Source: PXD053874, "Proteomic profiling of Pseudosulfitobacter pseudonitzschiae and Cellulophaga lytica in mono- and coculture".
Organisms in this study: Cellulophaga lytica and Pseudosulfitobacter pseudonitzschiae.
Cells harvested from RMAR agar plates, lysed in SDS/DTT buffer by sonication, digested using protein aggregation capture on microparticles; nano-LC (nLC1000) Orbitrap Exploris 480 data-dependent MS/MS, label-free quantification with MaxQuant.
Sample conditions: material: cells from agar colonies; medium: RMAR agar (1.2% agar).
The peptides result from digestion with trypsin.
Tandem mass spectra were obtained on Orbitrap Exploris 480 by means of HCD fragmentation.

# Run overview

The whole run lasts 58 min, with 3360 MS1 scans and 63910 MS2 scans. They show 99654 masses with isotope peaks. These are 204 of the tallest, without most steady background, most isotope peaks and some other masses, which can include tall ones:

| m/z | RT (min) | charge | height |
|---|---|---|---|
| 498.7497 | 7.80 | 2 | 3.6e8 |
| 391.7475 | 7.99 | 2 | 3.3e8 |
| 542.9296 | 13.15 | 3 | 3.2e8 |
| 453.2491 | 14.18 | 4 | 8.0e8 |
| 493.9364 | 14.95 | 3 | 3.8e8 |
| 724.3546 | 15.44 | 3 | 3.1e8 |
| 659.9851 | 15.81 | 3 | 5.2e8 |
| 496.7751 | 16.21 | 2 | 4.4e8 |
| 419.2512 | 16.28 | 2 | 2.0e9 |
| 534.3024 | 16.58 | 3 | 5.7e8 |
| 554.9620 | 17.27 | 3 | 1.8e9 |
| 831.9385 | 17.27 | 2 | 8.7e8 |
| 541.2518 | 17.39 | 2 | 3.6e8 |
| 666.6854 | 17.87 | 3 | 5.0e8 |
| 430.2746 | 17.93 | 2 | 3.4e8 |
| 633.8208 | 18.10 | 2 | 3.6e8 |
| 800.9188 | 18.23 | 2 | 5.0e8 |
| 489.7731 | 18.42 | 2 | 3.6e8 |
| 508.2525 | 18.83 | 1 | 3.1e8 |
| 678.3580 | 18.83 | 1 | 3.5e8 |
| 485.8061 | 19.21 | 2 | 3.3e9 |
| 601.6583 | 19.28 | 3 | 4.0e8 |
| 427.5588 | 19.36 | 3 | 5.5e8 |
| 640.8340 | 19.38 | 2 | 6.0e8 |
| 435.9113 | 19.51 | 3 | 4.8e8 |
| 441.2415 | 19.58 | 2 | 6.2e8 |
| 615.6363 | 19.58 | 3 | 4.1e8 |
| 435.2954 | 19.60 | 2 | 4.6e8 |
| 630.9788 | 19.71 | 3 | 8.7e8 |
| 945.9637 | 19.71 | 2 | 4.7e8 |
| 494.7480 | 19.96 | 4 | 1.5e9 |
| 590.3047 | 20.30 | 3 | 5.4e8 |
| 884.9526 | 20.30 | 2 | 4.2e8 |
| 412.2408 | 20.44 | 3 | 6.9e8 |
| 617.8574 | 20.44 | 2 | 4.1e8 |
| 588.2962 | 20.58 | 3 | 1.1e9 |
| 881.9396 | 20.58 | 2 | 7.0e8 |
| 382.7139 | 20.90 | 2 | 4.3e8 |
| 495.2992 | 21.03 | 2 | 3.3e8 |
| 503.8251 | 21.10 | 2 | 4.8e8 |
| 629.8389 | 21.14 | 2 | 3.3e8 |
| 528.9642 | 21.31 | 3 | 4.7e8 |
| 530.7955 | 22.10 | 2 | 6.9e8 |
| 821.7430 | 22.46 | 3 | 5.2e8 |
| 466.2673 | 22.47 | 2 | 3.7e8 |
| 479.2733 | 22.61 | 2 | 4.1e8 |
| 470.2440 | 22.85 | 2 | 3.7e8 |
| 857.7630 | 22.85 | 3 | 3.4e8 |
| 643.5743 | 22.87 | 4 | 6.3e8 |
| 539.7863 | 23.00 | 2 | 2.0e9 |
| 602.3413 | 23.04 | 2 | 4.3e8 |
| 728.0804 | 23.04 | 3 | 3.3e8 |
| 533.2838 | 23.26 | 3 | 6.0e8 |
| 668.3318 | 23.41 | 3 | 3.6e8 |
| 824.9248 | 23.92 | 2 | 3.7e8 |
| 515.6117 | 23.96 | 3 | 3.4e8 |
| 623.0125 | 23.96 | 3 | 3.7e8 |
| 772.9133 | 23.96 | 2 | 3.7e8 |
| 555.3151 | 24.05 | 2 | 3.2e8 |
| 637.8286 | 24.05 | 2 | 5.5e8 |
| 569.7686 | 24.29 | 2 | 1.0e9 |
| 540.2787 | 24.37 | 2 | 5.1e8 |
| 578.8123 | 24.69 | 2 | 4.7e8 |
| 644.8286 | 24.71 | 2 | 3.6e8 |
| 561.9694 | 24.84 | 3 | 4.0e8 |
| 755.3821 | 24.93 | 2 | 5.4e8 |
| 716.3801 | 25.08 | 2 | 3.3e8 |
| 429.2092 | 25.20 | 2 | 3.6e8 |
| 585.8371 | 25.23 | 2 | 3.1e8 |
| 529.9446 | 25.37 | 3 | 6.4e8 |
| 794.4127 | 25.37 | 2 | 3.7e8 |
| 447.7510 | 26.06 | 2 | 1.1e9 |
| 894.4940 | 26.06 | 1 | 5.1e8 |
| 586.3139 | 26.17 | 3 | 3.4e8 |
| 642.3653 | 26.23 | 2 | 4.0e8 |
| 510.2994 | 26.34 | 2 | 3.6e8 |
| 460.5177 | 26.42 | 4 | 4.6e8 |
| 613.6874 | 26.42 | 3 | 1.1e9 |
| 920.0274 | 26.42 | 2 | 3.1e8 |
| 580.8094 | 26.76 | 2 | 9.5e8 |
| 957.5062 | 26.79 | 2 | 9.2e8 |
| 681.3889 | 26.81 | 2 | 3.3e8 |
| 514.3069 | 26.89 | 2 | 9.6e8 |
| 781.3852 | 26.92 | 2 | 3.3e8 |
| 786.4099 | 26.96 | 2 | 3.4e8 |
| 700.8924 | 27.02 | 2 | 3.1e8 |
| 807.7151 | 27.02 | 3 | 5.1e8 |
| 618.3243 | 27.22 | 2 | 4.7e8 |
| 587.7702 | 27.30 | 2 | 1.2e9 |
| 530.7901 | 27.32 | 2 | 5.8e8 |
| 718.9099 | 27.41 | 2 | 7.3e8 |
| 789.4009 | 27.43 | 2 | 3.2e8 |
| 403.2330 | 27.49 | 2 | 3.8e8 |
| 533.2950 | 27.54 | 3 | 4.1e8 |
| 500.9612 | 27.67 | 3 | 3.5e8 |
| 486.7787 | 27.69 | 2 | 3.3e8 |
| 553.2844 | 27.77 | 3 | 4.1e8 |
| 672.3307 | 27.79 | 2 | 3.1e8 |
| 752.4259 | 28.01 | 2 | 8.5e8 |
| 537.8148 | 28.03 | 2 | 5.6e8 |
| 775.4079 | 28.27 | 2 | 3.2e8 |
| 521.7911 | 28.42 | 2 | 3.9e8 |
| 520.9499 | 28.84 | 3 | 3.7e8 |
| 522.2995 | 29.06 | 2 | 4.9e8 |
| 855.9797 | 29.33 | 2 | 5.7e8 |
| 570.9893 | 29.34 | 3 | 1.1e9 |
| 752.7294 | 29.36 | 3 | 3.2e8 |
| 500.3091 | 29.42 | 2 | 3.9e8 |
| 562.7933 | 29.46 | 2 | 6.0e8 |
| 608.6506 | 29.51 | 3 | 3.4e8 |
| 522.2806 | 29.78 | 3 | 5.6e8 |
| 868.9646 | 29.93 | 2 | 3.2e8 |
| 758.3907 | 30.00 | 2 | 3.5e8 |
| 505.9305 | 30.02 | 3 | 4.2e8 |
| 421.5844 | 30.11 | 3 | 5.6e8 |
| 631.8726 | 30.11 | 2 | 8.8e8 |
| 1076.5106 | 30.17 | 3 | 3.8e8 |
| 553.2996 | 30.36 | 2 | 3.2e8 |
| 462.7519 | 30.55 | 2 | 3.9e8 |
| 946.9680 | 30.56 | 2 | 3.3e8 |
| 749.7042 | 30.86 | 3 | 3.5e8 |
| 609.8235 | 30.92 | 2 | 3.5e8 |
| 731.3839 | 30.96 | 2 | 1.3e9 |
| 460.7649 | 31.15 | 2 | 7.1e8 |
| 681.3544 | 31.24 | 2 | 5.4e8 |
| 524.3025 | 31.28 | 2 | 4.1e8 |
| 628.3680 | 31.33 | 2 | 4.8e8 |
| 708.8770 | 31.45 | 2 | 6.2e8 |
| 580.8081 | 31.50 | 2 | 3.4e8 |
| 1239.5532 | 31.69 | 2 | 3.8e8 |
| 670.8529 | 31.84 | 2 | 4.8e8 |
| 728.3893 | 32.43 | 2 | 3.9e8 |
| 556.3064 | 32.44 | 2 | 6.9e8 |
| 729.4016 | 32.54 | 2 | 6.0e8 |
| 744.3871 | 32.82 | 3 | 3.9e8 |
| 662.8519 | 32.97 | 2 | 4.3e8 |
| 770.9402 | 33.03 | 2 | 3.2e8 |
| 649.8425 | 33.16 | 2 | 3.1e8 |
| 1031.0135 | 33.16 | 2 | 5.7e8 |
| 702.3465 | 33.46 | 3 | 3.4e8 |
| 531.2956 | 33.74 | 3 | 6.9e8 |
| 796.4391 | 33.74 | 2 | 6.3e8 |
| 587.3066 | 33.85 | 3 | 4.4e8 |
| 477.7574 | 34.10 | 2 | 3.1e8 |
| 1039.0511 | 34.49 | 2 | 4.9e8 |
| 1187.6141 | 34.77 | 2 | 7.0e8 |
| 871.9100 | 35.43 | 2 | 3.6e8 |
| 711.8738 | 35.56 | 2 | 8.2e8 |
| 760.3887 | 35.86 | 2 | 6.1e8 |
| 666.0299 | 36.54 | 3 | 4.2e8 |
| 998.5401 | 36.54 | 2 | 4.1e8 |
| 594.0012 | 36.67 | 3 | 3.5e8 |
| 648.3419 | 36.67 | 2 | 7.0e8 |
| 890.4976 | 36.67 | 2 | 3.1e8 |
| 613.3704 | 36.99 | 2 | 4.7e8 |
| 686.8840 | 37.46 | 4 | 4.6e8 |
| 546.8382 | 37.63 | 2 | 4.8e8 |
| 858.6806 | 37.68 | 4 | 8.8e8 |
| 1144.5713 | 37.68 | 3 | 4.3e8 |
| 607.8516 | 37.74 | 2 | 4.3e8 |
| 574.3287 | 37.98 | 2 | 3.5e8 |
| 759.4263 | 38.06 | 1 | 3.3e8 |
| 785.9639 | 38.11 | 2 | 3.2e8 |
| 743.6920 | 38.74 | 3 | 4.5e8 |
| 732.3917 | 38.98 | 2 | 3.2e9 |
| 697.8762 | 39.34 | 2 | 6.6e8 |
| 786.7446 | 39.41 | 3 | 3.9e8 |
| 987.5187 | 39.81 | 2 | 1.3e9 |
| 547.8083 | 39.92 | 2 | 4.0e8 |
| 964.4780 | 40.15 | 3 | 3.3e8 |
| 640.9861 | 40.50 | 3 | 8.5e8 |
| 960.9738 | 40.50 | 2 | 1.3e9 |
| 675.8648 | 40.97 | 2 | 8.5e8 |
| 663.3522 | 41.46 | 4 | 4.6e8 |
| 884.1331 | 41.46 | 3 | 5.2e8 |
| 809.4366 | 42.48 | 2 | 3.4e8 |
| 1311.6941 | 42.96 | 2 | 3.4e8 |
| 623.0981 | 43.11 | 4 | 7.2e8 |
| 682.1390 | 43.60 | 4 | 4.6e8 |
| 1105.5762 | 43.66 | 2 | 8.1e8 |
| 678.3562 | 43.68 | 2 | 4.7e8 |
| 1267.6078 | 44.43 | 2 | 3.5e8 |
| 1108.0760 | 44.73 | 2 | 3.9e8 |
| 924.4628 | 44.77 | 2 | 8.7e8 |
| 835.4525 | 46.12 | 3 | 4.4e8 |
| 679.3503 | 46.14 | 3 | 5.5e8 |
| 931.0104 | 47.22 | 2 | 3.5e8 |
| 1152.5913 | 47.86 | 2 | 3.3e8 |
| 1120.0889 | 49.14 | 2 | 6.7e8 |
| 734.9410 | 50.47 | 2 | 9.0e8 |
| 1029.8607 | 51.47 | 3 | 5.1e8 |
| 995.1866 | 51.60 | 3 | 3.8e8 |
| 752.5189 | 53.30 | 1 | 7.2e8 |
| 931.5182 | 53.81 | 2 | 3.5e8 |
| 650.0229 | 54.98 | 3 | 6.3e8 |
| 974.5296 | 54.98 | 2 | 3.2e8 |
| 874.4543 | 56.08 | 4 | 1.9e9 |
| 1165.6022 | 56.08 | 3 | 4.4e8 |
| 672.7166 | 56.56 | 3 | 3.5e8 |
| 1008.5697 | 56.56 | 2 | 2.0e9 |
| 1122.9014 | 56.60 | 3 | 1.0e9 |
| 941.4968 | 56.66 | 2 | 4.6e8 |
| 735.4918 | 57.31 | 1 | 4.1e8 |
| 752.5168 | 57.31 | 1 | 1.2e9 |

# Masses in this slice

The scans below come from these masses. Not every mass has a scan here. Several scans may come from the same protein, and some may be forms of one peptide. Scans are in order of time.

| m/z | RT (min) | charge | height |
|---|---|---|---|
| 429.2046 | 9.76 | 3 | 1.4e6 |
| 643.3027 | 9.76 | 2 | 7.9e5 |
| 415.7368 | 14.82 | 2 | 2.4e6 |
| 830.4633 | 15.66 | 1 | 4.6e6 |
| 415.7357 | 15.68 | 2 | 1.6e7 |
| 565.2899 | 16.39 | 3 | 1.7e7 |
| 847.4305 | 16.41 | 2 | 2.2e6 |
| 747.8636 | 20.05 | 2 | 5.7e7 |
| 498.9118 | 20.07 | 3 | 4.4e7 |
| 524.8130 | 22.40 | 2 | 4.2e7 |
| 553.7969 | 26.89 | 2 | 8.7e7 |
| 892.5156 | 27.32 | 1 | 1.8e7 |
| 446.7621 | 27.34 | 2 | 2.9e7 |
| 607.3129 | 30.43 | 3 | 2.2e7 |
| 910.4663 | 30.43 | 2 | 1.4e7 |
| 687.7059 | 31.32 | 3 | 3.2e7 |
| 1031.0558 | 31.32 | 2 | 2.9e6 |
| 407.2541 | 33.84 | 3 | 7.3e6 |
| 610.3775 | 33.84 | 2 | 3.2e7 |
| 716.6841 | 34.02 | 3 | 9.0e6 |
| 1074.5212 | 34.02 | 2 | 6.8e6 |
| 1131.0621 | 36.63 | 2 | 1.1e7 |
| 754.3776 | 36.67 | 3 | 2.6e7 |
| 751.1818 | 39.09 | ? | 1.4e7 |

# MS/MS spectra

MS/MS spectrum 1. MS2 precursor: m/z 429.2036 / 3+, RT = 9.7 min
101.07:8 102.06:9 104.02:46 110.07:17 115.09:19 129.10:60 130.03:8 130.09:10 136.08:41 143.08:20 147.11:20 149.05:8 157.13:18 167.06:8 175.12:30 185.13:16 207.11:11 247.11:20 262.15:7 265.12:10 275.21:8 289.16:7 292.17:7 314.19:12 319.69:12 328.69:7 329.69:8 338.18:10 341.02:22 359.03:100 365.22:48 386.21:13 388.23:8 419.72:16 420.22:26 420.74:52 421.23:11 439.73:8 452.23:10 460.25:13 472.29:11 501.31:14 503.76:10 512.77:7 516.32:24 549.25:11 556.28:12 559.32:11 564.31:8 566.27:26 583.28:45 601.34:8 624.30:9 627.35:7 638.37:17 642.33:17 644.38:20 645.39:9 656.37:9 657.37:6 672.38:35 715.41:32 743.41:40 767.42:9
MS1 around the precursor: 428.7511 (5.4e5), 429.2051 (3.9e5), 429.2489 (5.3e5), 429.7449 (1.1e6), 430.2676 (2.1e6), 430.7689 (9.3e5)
Putative peptide: C[+71.0371]SEQEHLVNR
Conf.: 90%
Competing matches: none found
Peak identities:
Q immonium: 101.07
E immonium: 102.06
H immonium: 110.07
y(1): 175.12
y(2): 289.16
y(5)++: 319.69
y(3): 388.23
y(7)-NH3++: 439.73
y(4): 501.31
y(8)-H2O++: 503.76
y(8)++: 512.77
y(9)++: 556.28
y(5): 638.37
y(6): 767.42

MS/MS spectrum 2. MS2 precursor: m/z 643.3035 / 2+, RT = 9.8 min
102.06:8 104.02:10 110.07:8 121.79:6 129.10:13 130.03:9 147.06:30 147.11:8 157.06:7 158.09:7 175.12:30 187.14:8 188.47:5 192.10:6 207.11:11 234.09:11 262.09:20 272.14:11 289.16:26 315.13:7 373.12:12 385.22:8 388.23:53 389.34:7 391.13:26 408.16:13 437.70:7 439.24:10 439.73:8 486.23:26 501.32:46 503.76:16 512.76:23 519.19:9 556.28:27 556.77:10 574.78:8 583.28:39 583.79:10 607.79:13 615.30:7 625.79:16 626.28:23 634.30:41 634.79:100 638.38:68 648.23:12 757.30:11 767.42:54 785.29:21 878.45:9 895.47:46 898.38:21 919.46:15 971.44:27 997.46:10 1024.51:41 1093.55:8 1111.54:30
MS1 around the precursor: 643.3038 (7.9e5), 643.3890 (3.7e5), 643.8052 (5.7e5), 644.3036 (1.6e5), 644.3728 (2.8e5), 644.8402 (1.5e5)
Same neutral mass as scan 1, at another charge and at about the same time. The peaks in common include scan 1's y(1), y(2), y(3), y(4), y(5), y(6), y(8)++ and y(9)++.
Putative peptide: C[+71.0371]SEQEHLVNR
Conf.: 90%
Competing matches: none found
Peak identities:
E immonium: 102.06
H immonium: 110.07
a(1): 147.06
y(1)-NH3: 158.09
y(1): 175.12
a(2): 234.09
b(2): 262.09
y(2)-NH3: 272.14
y(2): 289.16
b(3)-H2O: 373.12
y(3): 388.23
b(3): 391.13
y(7)-H2O++: 439.24
y(7)-NH3++: 439.73
y(4): 501.32
y(8)-H2O++: 503.76
y(8)++: 512.76
b(4): 519.19
y(9)++: 556.28
p-H2O++: 634.30
p-NH3++: 634.79
y(5): 638.38
b(5): 648.23
a(6): 757.30
y(6): 767.42
b(6): 785.29
y(7)-NH3: 878.45
y(7): 895.47
b(7): 898.38
b(8): 997.46
y(8): 1024.51
y(9)-H2O: 1093.55
y(9): 1111.54

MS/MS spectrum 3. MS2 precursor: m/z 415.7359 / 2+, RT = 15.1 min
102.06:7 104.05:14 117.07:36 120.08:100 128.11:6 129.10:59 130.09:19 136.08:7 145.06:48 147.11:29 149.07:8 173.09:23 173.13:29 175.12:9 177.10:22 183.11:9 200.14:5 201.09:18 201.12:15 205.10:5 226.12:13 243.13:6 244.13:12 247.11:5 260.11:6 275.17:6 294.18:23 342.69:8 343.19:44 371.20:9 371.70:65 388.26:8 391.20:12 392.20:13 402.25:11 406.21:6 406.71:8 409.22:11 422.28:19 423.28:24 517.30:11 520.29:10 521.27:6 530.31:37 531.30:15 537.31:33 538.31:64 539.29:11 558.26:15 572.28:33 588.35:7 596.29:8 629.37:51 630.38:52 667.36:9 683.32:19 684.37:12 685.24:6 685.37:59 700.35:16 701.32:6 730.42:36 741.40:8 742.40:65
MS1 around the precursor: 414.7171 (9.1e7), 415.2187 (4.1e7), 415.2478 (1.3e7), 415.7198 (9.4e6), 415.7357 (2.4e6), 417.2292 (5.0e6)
Putative peptide: AEIELQK
Conf.: 98%
Competing matches: none found
Peak identities:
E immonium: 102.06
y(1)-H2O: 129.10
y(1)-NH3: 130.09
y(1): 147.11
a(2): 173.09
b(2): 201.09
y(2): 275.17
y(6)-NH3++: 371.70
y(3): 388.26
y(4): 517.30
y(5): 630.38
b(6): 684.37
y(6)-H2O: 741.40
y(6)-NH3: 742.40
Likely co-fragmented peptide: VTVQNLR, charge 2, m/z 415.25; its peaks: y(1) 175.12, b(2) 201.12, y(3) 402.25, y(4) 530.31, y(5) 629.37, y(6) 730.42

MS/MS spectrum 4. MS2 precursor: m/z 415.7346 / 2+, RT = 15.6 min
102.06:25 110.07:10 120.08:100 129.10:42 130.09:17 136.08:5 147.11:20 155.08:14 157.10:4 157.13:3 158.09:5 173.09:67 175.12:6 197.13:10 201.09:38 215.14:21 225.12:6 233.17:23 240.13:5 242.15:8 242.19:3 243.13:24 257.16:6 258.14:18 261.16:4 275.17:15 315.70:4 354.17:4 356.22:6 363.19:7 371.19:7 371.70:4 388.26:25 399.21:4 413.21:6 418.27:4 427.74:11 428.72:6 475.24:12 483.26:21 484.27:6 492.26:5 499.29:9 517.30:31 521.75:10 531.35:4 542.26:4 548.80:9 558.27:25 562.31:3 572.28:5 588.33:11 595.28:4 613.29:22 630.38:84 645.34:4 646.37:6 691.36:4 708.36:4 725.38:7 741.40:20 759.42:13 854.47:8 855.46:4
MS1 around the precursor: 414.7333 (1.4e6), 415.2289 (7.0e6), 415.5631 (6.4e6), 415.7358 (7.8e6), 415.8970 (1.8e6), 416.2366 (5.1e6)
Same precursor as scan 3. The peaks in common include that scan's b(2), y(1), y(2), y(3), y(4) and y(5).
Putative peptide: AEIELQK
Conf.: 99%
Competing matches: none found
Peak identities:
E immonium: 102.06
y(1)-H2O: 129.10
y(1)-NH3: 130.09
y(1): 147.11
a(2): 173.09
b(2): 201.09
y(2)-H2O: 257.16
y(2)-NH3: 258.14
y(2): 275.17
y(5)++: 315.70
int. IEL: 356.22
int. ELQ: 371.19
y(6)-NH3++: 371.70
y(3): 388.26
y(4)-H2O: 499.29
y(4): 517.30
y(5): 630.38
y(6): 759.42

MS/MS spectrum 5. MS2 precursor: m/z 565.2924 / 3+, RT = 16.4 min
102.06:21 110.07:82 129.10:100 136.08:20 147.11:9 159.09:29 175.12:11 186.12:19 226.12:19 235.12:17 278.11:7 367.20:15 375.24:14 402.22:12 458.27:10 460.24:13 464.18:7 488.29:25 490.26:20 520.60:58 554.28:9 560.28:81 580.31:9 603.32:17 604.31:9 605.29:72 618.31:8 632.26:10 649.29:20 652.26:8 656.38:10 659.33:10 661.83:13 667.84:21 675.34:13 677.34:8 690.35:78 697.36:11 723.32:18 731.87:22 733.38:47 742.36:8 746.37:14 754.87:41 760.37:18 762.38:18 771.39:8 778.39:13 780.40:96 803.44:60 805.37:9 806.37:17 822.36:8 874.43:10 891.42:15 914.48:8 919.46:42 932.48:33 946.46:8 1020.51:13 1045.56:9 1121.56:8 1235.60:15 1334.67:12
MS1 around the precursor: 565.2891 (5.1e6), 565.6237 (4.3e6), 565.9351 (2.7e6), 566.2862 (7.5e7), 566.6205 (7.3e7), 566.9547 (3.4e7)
Putative peptide: GKDAYNLELSDNRAK
Conf.: 99%
Competing matches: none found
Peak identities:
E immonium: 102.06
y(1)-H2O: 129.10
Y immonium: 136.08
y(1): 147.11
b(2): 186.12
y(7)++: 402.22
int. DAYN: 464.18
y(4): 488.29
y(10)++: 580.31
y(5): 603.32
b(6)-NH3: 632.26
b(6): 649.29
y(11)++: 661.83
y(6): 690.35
y(12)++: 697.36
y(13)++: 754.87
b(7): 762.38
y(7): 803.44
b(8): 891.42
y(8): 932.48
y(9): 1045.56
Likely co-fragmented peptide: HPQVNTTWKDDVTR, charge 3, m/z 566.29; its peaks: y(1) 175.12, b(2) 235.12, y(3) 375.24, y(4) 490.26, y(5) 605.29, b(6) 677.34, y(6) 733.38, b(7) 778.39, y(7) 919.46, y(8) 1020.51, y(9) 1121.56, y(10) 1235.60, y(11) 1334.67

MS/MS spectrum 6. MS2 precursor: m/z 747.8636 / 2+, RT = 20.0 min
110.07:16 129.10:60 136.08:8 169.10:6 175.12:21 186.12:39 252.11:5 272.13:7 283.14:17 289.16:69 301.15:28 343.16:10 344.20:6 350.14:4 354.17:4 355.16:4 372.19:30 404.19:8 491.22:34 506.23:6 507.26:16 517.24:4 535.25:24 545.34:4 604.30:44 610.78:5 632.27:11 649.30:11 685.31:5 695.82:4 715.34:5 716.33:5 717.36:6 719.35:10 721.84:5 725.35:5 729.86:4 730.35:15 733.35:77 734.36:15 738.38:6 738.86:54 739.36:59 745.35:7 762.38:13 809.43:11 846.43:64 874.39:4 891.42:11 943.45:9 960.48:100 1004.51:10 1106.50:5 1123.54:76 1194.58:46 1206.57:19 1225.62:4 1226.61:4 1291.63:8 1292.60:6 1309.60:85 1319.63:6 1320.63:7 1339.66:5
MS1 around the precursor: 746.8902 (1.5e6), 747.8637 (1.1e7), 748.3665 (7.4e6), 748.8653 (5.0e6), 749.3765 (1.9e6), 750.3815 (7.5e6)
Relative to scan 5, the neutral mass is about 199.14 Da lighter. The peaks in common include that scan's b(2), b(6), b(7) and b(8). Moved by the same mass: that scan's y(6) to 491.22 (y(4) here), y(7) to 604.30 (y(5) here), y(8) to 733.35 (y(6) here), y(9) to 846.43 (y(7) here).
Putative peptide: GKDAYNLELSDNR
Conf.: 99%
Competing matches: none found
Peak identities:
Y immonium: 136.08
b(2)-NH3: 169.10
y(1): 175.12
b(2): 186.12
b(3)-H2O: 283.14
y(2): 289.16
b(3): 301.15
a(4): 344.20
int. DAY: 350.14
b(4)-H2O: 354.17
b(4)-NH3: 355.16
b(4): 372.19
y(3): 404.19
y(4): 491.22
a(5): 507.26
b(5)-H2O: 517.24
b(5): 535.25
y(5): 604.30
b(6)-NH3: 632.27
b(6): 649.30
y(6)-H2O: 715.34
y(12)++: 719.35
y(6): 733.35
p-H2O++: 738.86
p-H2O++ iso1: 739.36
b(7)-NH3: 745.35
b(7): 762.38
y(7): 846.43
b(8)-NH3: 874.39
b(8): 891.42
y(8)-NH3: 943.45
y(8): 960.48
b(9): 1004.51
y(9)-NH3: 1106.50
y(9): 1123.54
y(10): 1194.58
b(11): 1206.57
y(11): 1309.60

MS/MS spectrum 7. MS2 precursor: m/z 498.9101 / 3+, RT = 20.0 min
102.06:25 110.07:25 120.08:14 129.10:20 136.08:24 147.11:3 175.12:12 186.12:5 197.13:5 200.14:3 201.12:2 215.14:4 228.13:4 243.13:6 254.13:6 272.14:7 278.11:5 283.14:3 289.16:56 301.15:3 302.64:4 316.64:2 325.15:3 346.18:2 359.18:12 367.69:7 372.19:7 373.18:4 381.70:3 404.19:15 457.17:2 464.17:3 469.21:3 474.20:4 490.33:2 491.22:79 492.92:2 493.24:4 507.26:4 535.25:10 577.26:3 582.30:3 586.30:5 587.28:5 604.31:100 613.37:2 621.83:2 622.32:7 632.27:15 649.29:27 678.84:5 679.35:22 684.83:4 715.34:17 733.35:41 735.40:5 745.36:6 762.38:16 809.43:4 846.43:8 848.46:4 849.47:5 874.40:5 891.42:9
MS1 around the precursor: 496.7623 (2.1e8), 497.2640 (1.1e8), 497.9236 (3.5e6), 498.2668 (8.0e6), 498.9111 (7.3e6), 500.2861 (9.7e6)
Same neutral mass as scan 6, at another charge and at about the same time. Shared peaks include scan 6's b(8), y(1), y(2), y(3), y(4), y(5), y(6) and y(7).
Putative peptide: GKDAYNLELSDNR
Conf.: 99%
Competing matches: none found
Peak identities:
E immonium: 102.06
Y immonium: 136.08
y(1): 175.12
b(2): 186.12
int. NL-CO: 200.14
int. LS: 201.12
int. LE-CO: 215.14
int. NL: 228.13
int. LE: 243.13
y(2)-NH3: 272.14
int. YN: 278.11
b(3)-H2O: 283.14
y(2): 289.16
b(3): 301.15
b(6)-NH3++: 316.64
b(6)++: 325.15
b(4): 372.19
b(7)-NH3++: 373.18
b(7)++: 381.70
y(3): 404.19
y(4)-NH3: 474.20
y(4): 491.22
p-NH3+++: 493.24
a(5): 507.26
b(5): 535.25
y(5)-H2O: 586.30
y(5)-NH3: 587.28
y(5): 604.31
b(6)-NH3: 632.27
b(6): 649.29
y(6)-H2O: 715.34
y(6): 733.35
b(7)-NH3: 745.36
b(7): 762.38
y(7): 846.43
b(8)-NH3: 874.40
b(8): 891.42

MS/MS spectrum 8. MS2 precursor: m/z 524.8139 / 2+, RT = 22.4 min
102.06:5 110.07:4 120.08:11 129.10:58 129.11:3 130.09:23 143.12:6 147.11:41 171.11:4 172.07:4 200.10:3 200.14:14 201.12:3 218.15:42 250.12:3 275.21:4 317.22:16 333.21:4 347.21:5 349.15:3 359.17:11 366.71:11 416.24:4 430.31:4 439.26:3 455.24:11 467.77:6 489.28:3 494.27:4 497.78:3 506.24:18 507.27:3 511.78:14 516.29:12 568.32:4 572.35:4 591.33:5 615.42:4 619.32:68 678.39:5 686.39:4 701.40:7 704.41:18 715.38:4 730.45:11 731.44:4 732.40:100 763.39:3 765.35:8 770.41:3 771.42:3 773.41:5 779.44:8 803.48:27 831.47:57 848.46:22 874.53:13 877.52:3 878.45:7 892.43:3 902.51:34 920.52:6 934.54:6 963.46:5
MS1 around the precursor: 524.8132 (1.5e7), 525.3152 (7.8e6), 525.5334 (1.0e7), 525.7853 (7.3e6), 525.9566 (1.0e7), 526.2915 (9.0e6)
Putative peptide: RSDFIIVAK
Conf.: 99%
Competing matches: none found
Peak identities:
F immonium: 120.08
y(1)-H2O: 129.10
a(1): 129.11
y(1)-NH3: 130.09
int. VA-CO: 143.12
y(1): 147.11
int. VA: 171.11
y(2)-H2O: 200.14
y(2)-NH3: 201.12
y(2): 218.15
y(3): 317.22
b(3): 359.17
b(6)++: 366.71
b(7)++: 416.24
y(4): 430.31
b(4): 506.24
a(5): 591.33
b(5): 619.32
a(6): 704.41
b(6)-NH3: 715.38
b(6): 732.40
a(7): 803.48
b(7): 831.47
b(8): 902.51
Likely co-fragmented peptide: NGFDNLIKK, charge 2, m/z 524.80; its peaks: b(2) 172.07, y(2) 275.21, y(5) 615.42, y(6) 730.45, y(7) 877.52, y(8) 934.54

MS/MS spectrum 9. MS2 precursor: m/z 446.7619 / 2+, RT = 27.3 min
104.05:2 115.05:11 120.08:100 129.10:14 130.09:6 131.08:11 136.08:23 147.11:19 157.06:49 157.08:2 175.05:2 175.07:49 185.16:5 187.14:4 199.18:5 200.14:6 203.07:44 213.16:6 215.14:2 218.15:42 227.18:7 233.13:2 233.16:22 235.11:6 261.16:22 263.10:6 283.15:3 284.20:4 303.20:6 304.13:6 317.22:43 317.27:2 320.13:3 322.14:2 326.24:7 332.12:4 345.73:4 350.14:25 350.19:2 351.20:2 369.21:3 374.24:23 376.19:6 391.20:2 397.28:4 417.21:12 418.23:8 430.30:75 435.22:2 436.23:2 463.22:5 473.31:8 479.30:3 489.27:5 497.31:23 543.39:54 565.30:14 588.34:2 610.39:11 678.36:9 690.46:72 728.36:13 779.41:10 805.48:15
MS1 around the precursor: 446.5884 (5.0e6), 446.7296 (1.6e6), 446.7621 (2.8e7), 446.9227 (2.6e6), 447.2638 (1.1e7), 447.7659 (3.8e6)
Against scan 8, the neutral mass is about 156.10 Da lighter. Shared peaks include scan 8's y(1), y(2), y(3) and y(4). Moved by the same mass: that scan's b(3) to 203.07 (b(2) here), b(4) to 350.14 (b(3) here), b(5) to 463.22 (b(4) here).
Putative peptide: SDFIIVAK
Conf.: 99%
Competing matches: none found
Peak identities:
F immonium: 120.08
y(1)-H2O: 129.10
y(1)-NH3: 130.09
y(1): 147.11
a(2): 175.07
int. IV-CO: 185.16
int. II-CO: 199.18
y(2)-H2O: 200.14
b(2): 203.07
int. IV: 213.16
y(2): 218.15
int. II: 227.18
int. FI-CO: 233.16
int. DF-CO: 235.11
int. FI: 261.16
int. DF: 263.10
int. IVA: 284.20
y(3): 317.22
a(3): 322.14
int. IIV: 326.24
b(3)-H2O: 332.12
y(6)++: 345.73
b(3): 350.14
int. FII: 374.24
int. DFI: 376.19
int. IIVA: 397.28
y(4): 430.30
a(4): 435.22
b(4): 463.22
int. FIIV: 473.31
int. DFII: 489.27
y(5): 543.39
y(6): 690.46
y(7): 805.48
Likely co-fragmented peptide: KPISAIYFDGVK, charge 3, m/z 446.59; its peaks: y(3) 303.20, y(4) 418.23, b(5) 497.31, y(5) 565.30, b(6) 610.39, y(6) 728.36

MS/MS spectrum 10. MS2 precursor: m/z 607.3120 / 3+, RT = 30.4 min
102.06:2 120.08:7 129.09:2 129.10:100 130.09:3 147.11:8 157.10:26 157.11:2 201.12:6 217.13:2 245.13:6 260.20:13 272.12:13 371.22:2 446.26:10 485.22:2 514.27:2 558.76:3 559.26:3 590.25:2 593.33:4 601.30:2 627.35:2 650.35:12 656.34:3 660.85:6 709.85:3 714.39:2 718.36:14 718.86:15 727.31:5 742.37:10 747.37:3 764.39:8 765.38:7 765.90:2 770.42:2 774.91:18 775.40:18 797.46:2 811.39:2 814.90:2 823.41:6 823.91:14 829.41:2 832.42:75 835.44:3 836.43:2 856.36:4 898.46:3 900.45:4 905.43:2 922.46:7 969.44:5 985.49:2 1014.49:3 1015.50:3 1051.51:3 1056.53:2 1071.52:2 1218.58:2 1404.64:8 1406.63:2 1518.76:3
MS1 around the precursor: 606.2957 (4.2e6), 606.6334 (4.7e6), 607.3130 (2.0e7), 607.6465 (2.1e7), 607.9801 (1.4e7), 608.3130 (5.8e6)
Putative peptide: GVDIDRIESANGFGELK
Conf.: 99%
Competing matches: none found
Peak identities:
E immonium: 102.06
F immonium: 120.08
a(2): 129.10
y(1)-NH3: 130.09
y(1): 147.11
b(2): 157.10
y(2): 260.20
b(3): 272.12
y(4): 446.26
int. DRIE: 514.27
y(5): 593.33
p-H2O+++: 601.30
y(6): 650.35
b(6): 656.34
y(12)++: 660.85
y(13)-NH3++: 709.85
y(13)++: 718.36
y(13)++ iso1: 718.86
y(7)-NH3: 747.37
y(7): 764.39
y(14)-H2O++: 765.90
y(14)++: 774.91
y(14)++ iso1: 775.40
y(15)-H2O++: 823.41
y(15)-NH3++: 823.91
y(15)++: 832.42
y(8): 835.44
b(8): 898.46
y(9)-NH3: 905.43
y(9): 922.46
b(9): 985.49
y(10): 1051.51
b(10): 1056.53

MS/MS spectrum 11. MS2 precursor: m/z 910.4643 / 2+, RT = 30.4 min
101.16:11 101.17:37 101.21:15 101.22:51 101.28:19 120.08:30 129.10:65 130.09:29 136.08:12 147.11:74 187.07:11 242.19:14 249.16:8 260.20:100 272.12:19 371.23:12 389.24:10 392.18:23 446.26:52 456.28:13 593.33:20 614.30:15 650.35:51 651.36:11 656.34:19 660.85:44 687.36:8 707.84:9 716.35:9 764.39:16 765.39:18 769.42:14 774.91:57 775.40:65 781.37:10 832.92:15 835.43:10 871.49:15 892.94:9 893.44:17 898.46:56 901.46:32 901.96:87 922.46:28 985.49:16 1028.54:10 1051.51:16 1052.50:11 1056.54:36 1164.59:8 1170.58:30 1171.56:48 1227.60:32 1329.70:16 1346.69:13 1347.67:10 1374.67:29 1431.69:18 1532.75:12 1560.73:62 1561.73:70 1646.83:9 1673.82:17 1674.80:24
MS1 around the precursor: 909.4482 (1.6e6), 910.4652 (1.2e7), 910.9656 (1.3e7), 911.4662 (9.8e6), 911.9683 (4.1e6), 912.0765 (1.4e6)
Same neutral mass as scan 10, at another charge and at about the same time. Shared peaks include that scan's y(5), y(6), y(7), y(8), y(9), y(10), y(12)++ and y(14)++.
Putative peptide: GVDIDRIESANGFGELK
Conf.: 99%
Competing matches: none found
Peak identities:
F immonium: 120.08
a(2): 129.10
y(1)-NH3: 130.09
y(1): 147.11
int. GE: 187.07
y(2)-H2O: 242.19
y(2): 260.20
b(3): 272.12
y(3)-H2O: 371.23
y(3): 389.24
y(4): 446.26
y(5): 593.33
b(12)++: 614.30
y(6): 650.35
b(6): 656.34
y(12)++: 660.85
b(14)++: 716.35
y(7): 764.39
b(7): 769.42
y(14)++: 774.91
y(14)++ iso1: 775.40
y(8): 835.43
b(8): 898.46
p-H2O++: 901.46
p-NH3++: 901.96
y(9): 922.46
b(9): 985.49
a(10): 1028.54
y(10): 1051.51
b(10): 1056.54
y(11): 1164.59
b(11): 1170.58
b(12): 1227.60
b(13): 1374.67
b(14): 1431.69
b(15): 1560.73
b(15) iso1: 1561.73
b(16): 1673.82

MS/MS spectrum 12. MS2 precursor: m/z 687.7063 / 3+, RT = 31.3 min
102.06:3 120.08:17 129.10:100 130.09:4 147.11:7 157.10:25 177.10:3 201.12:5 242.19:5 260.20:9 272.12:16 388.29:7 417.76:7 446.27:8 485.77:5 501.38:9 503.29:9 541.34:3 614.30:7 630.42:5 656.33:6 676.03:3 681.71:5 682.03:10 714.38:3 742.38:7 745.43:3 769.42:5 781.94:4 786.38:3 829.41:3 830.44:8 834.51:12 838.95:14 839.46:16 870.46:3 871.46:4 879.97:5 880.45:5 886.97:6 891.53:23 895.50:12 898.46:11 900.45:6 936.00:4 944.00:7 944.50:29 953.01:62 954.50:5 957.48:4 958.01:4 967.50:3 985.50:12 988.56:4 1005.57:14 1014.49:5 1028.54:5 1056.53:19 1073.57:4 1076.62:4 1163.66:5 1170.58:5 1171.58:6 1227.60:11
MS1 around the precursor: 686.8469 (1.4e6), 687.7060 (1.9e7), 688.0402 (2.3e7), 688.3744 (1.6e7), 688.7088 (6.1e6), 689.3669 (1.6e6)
Compared with scan 10, the neutral mass is about 241.18 Da heavier. Shared peaks include scan 10's b(2), b(3), b(6), b(8), b(9), b(10), y(1) and y(2). Shifted by that mass, divided by the ion's charge: that scan's y(5) to 834.51 (y(7) here), y(6) to 891.53 (y(8) here), y(7) to 1005.57 (y(9) here), y(13)++ to 838.95 (y(15)++ here), y(14)++ to 895.50 (y(16)++ here).
Putative peptide: GVDIDRIESANGFGELKLK
Conf.: 99%
Competing matches: none found
Peak identities:
E immonium: 102.06
F immonium: 120.08
a(2): 129.10
y(1)-NH3: 130.09
y(1): 147.11
b(2): 157.10
y(2)-H2O: 242.19
y(2): 260.20
b(3): 272.12
y(3): 388.29
y(7)++: 417.76
y(8)++: 446.27
y(4): 501.38
y(9)++: 503.29
b(12)++: 614.30
y(5): 630.42
b(6): 656.33
p-H2O+++: 681.71
p-NH3+++: 682.03
b(7): 769.42
y(15)-NH3++: 830.44
y(7): 834.51
y(15)++: 838.95
y(15)++ iso1: 839.46
b(8)-H2O: 880.45
y(8): 891.53
y(16)++: 895.50
b(8): 898.46
y(17)-H2O++: 944.00
y(17)-NH3++: 944.50
y(17)++: 953.01
b(18)++: 958.01
b(9): 985.50
y(9): 1005.57
a(10): 1028.54
b(10): 1056.53
b(11): 1170.58
b(11) iso1: 1171.58
b(12): 1227.60

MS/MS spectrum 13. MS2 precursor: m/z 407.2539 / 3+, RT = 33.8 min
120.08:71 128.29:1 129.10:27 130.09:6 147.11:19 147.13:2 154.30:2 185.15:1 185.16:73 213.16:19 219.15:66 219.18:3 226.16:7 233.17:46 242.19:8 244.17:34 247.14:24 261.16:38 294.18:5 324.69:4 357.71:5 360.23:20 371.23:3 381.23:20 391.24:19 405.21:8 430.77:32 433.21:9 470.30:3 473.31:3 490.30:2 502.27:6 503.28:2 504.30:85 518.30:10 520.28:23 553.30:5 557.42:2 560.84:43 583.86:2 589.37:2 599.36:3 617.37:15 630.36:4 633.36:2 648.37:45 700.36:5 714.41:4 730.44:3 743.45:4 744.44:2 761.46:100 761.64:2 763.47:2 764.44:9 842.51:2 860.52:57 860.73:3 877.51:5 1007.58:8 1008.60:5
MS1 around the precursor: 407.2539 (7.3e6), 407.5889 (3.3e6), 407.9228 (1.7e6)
Putative peptide: VLFVLKEFPK
Conf.: 99%
Competing matches: none found
Peak identities:
F immonium: 120.08
y(1)-H2O: 129.10
y(1)-NH3: 130.09
y(1): 147.11
a(2): 185.16
b(2): 213.16
int. FV-CO: 219.15
y(2)-H2O: 226.16
int. LF-CO: 233.17
int. LK: 242.19
y(2): 244.17
int. FV: 247.14
int. LF: 261.16
y(5)++: 324.69
b(3): 360.23
int. LKE: 371.23
y(6)++: 381.23
y(3): 391.24
int. KEF: 405.21
y(7)++: 430.77
int. VLKE: 470.30
y(4)-H2O: 502.27
y(8)++: 504.30
int. LKEF: 518.30
y(4): 520.28
y(9)++: 560.84
y(5)-H2O: 630.36
y(5): 648.37
y(6)-H2O: 743.45
y(6): 761.46
y(7)-H2O: 842.51
y(7): 860.52
y(8): 1007.58

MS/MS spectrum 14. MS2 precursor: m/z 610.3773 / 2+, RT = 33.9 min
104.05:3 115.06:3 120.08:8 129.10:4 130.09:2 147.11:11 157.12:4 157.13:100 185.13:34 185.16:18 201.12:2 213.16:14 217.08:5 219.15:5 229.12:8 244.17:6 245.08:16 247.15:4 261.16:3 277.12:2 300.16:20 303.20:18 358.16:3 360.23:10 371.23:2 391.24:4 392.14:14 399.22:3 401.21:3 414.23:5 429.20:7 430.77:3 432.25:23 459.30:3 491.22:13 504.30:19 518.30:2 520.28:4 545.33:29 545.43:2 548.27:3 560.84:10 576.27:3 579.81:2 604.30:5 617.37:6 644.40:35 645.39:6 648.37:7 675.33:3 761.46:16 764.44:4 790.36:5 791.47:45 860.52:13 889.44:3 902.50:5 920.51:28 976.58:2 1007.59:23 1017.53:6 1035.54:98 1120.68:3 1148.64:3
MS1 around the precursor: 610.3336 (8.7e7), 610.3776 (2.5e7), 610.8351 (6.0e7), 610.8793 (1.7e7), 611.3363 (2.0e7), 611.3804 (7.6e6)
The same neutral mass as scan 13, at another charge and at about the same time. The peaks in common include scan 13's y(4), y(5), y(6), y(7), y(7)++, y(8), y(8)++ and y(9)++.
Putative peptide: VLFVLKEFPK
Conf.: 99%
Competing matches: none found
Peak identities:
F immonium: 120.08
y(1)-H2O: 129.10
y(1)-NH3: 130.09
y(1): 147.11
a(2): 185.16
b(2): 213.16
y(2): 244.17
b(3): 360.23
int. LKE: 371.23
y(3): 391.24
y(7)++: 430.77
b(4): 459.30
y(8)++: 504.30
int. LKEF: 518.30
y(4): 520.28
y(9)++: 560.84
y(5): 648.37
y(6): 761.46
y(7): 860.52
b(8): 976.58
y(8): 1007.59
y(9): 1120.68
Likely co-fragmented peptide: ALDEFVIEGVK, charge 2, m/z 610.33; its peaks: b(2) 185.13, b(3) 300.16, y(3) 303.20, b(4) 429.20, y(4) 432.25, y(5) 545.33, b(5) 576.27, y(6) 644.40, b(6) 675.33, y(7) 791.47, y(8) 920.51, y(9) 1035.54

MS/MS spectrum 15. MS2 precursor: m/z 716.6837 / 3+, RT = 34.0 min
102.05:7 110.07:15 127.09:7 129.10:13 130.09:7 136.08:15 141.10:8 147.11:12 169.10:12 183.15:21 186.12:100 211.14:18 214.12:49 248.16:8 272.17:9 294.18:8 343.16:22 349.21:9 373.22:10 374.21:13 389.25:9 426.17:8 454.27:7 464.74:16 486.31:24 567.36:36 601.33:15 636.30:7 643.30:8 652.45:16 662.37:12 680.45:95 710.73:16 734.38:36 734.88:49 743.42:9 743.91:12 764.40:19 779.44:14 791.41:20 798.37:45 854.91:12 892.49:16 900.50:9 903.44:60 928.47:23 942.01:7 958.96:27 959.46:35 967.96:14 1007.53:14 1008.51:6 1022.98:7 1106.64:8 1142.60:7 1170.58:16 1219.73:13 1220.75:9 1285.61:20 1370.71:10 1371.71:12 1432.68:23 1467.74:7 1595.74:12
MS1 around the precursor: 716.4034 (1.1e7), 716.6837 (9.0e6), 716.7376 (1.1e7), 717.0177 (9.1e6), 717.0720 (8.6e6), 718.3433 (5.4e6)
Putative peptide: NVEPIYFDYDKYDITPR
Conf.: 99%
Competing matches: none found
Peak identities:
E immonium: 102.05
Y immonium: 136.08
int. PI-CO: 183.15
a(2): 186.12
int. PI: 211.14
b(2): 214.12
y(2): 272.17
b(3): 343.16
y(3): 373.22
int. PIY: 374.21
int. YFD: 426.17
y(4): 486.31
y(5): 601.33
y(10)++: 643.30
y(6): 764.40
y(12)++: 798.37
y(13)++: 854.91
y(7): 892.49
y(14)++: 903.44
y(15)-H2O++: 958.96
y(15)-NH3++: 959.46
y(15)++: 967.96
y(8): 1007.53
y(9): 1170.58
y(10): 1285.61
y(11): 1432.68
y(12): 1595.74

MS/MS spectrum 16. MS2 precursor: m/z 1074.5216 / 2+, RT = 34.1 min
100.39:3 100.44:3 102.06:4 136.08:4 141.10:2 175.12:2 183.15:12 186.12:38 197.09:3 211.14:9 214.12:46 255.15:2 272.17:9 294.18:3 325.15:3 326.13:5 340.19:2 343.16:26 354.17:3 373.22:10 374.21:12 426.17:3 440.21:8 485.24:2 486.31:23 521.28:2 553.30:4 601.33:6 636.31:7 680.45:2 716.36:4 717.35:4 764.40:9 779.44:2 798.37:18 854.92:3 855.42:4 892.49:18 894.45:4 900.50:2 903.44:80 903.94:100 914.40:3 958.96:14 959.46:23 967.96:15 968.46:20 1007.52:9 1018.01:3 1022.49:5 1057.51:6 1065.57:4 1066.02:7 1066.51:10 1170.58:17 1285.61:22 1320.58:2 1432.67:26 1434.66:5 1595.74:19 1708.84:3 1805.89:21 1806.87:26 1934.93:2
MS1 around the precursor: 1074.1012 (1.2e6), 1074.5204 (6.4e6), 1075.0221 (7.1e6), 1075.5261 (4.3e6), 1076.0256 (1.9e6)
Same neutral mass as scan 15, in a different charge state and at about the same time. Recurring here: scan 15's y(9), y(10), y(11), y(12), y(12)++, y(13)++, y(14)++ and y(15)++.
Putative peptide: NVEPIYFDYDKYDITPR
Conf.: 99%
Competing matches: none found
Peak identities:
E immonium: 102.06
Y immonium: 136.08
y(1): 175.12
int. PI-CO: 183.15
a(2): 186.12
b(2)-NH3: 197.09
int. PI: 211.14
b(2): 214.12
y(2)-NH3: 255.15
y(2): 272.17
b(3)-H2O: 325.15
b(3)-NH3: 326.13
int. EPI: 340.19
b(3): 343.16
y(3): 373.22
int. PIY: 374.21
int. YFD: 426.17
b(4): 440.21
y(4): 486.31
b(5): 553.30
y(5): 601.33
int. PIYFD: 636.31
b(6): 716.36
y(6): 764.40
y(12)++: 798.37
y(13)++: 854.92
y(13)++ iso1: 855.42
y(7): 892.49
y(14)++: 903.44
y(14)++ iso1: 903.94
y(15)-H2O++: 958.96
y(15)-H2O++ iso1: 959.46
y(15)++: 967.96
y(15)++ iso1: 968.46
y(8): 1007.52
y(9): 1170.58
y(10): 1285.61
y(11): 1432.67
y(12): 1595.74
y(13): 1708.84
y(14): 1805.89
y(15): 1934.93

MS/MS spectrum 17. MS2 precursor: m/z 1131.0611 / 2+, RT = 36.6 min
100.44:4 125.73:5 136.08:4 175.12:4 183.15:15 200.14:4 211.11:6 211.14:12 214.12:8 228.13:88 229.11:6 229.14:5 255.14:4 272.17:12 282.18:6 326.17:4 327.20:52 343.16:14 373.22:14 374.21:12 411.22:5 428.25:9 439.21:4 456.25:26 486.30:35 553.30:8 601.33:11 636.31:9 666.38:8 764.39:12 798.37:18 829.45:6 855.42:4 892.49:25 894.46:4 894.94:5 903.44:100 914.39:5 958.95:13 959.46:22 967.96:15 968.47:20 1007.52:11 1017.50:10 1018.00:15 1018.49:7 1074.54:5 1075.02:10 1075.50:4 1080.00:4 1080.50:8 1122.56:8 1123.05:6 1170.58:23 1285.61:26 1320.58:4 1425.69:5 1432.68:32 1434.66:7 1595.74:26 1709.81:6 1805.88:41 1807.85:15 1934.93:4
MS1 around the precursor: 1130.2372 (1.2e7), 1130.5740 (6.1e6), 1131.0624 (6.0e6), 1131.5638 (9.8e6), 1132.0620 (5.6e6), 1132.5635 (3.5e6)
Against scan 15, this peptide measures about 113.08 Da heavier. Shared peaks include scan 15's y(8), y(9), y(10), y(11), y(12), y(12)++, y(14)++ and y(15)++. Moved by the same mass: that scan's b(2) to 327.20 (b(3) here), b(3) to 456.25 (b(4) here).
Putative peptide: INVEPIYFDYDKYDITPR
Conf.: 99%
Competing matches: none found
Peak identities:
Y immonium: 136.08
y(1): 175.12
int. PI-CO: 183.15
a(2): 200.14
b(2)-NH3: 211.11
int. PI: 211.14
int. NV: 214.12
b(2): 228.13
y(2)-NH3: 255.14
y(2): 272.17
int. VEP: 326.17
b(3): 327.20
int. NVE: 343.16
y(3): 373.22
int. PIY: 374.21
a(4): 428.25
b(4): 456.25
y(4): 486.30
b(5): 553.30
y(5): 601.33
int. PIYFD: 636.31
b(6): 666.38
y(6): 764.39
y(12)++: 798.37
b(7): 829.45
y(7): 892.49
y(14)++: 903.44
y(15)-H2O++: 958.95
y(15)-NH3++: 959.46
y(15)++: 967.96
y(15)++ iso1: 968.47
y(8): 1007.52
y(16)++: 1017.50
y(16)++ iso1: 1018.00
y(9): 1170.58
y(10): 1285.61
y(11): 1432.68
y(12): 1595.74
y(14): 1805.88
y(15): 1934.93

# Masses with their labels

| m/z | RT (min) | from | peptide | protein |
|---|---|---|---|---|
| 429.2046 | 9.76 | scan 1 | C[+71.0371]SEQEHLVNR | OmpA/MotB domain protein (F0RF59) |
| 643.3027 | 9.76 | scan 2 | C[+71.0371]SEQEHLVNR | OmpA/MotB domain protein (F0RF59) |
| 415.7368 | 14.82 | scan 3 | AEIELQK | OmpA/MotB domain protein (F0RF59) |
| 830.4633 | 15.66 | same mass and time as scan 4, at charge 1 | AEIELQK | OmpA/MotB domain protein (F0RF59) |
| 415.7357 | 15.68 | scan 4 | AEIELQK | OmpA/MotB domain protein (F0RF59) |
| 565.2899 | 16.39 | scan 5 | GKDAYNLELSDNRAK | OmpA/MotB domain protein (F0RF59) |
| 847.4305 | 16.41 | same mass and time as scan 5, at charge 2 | GKDAYNLELSDNRAK | OmpA/MotB domain protein (F0RF59) |
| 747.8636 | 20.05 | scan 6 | GKDAYNLELSDNR | OmpA/MotB domain protein (F0RF59) |
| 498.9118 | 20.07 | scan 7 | GKDAYNLELSDNR | OmpA/MotB domain protein (F0RF59) |
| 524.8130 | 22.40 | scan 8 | RSDFIIVAK | OmpA/MotB domain protein (F0RF59) |
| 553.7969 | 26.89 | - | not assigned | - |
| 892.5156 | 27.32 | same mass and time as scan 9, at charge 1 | SDFIIVAK | OmpA/MotB domain protein (F0RF59) |
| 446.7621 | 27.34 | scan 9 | SDFIIVAK | OmpA/MotB domain protein (F0RF59) |
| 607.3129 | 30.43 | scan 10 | GVDIDRIESANGFGELK | OmpA/MotB domain protein (F0RF59) |
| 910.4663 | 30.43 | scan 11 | GVDIDRIESANGFGELK | OmpA/MotB domain protein (F0RF59) |
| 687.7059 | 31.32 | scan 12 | GVDIDRIESANGFGELKLK | OmpA/MotB domain protein (F0RF59) |
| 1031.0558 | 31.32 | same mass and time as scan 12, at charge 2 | GVDIDRIESANGFGELKLK | OmpA/MotB domain protein (F0RF59) |
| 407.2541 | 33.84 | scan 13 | VLFVLKEFPK | OmpA/MotB domain protein (F0RF59) |
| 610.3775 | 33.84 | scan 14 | VLFVLKEFPK | OmpA/MotB domain protein (F0RF59) |
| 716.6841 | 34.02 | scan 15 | NVEPIYFDYDKYDITPR | OmpA/MotB domain protein (F0RF59) |
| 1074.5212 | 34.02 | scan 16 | NVEPIYFDYDKYDITPR | OmpA/MotB domain protein (F0RF59) |
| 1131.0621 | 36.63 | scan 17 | INVEPIYFDYDKYDITPR | OmpA/MotB domain protein (F0RF59) |
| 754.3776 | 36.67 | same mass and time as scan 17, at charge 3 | INVEPIYFDYDKYDITPR | OmpA/MotB domain protein (F0RF59) |
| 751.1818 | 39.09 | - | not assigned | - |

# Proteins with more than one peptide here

- Scans 1, 2, 3, 4, 5, 6, 7, 8, 9, 10, 11, 12, 13, 14, 15, 16 and 17: 11 peptides of OmpA/MotB domain protein (Celly_3258, F0RF59). These scans cover residues 522-556, 569-583, 593-611 and 620-638 of its 638 residues.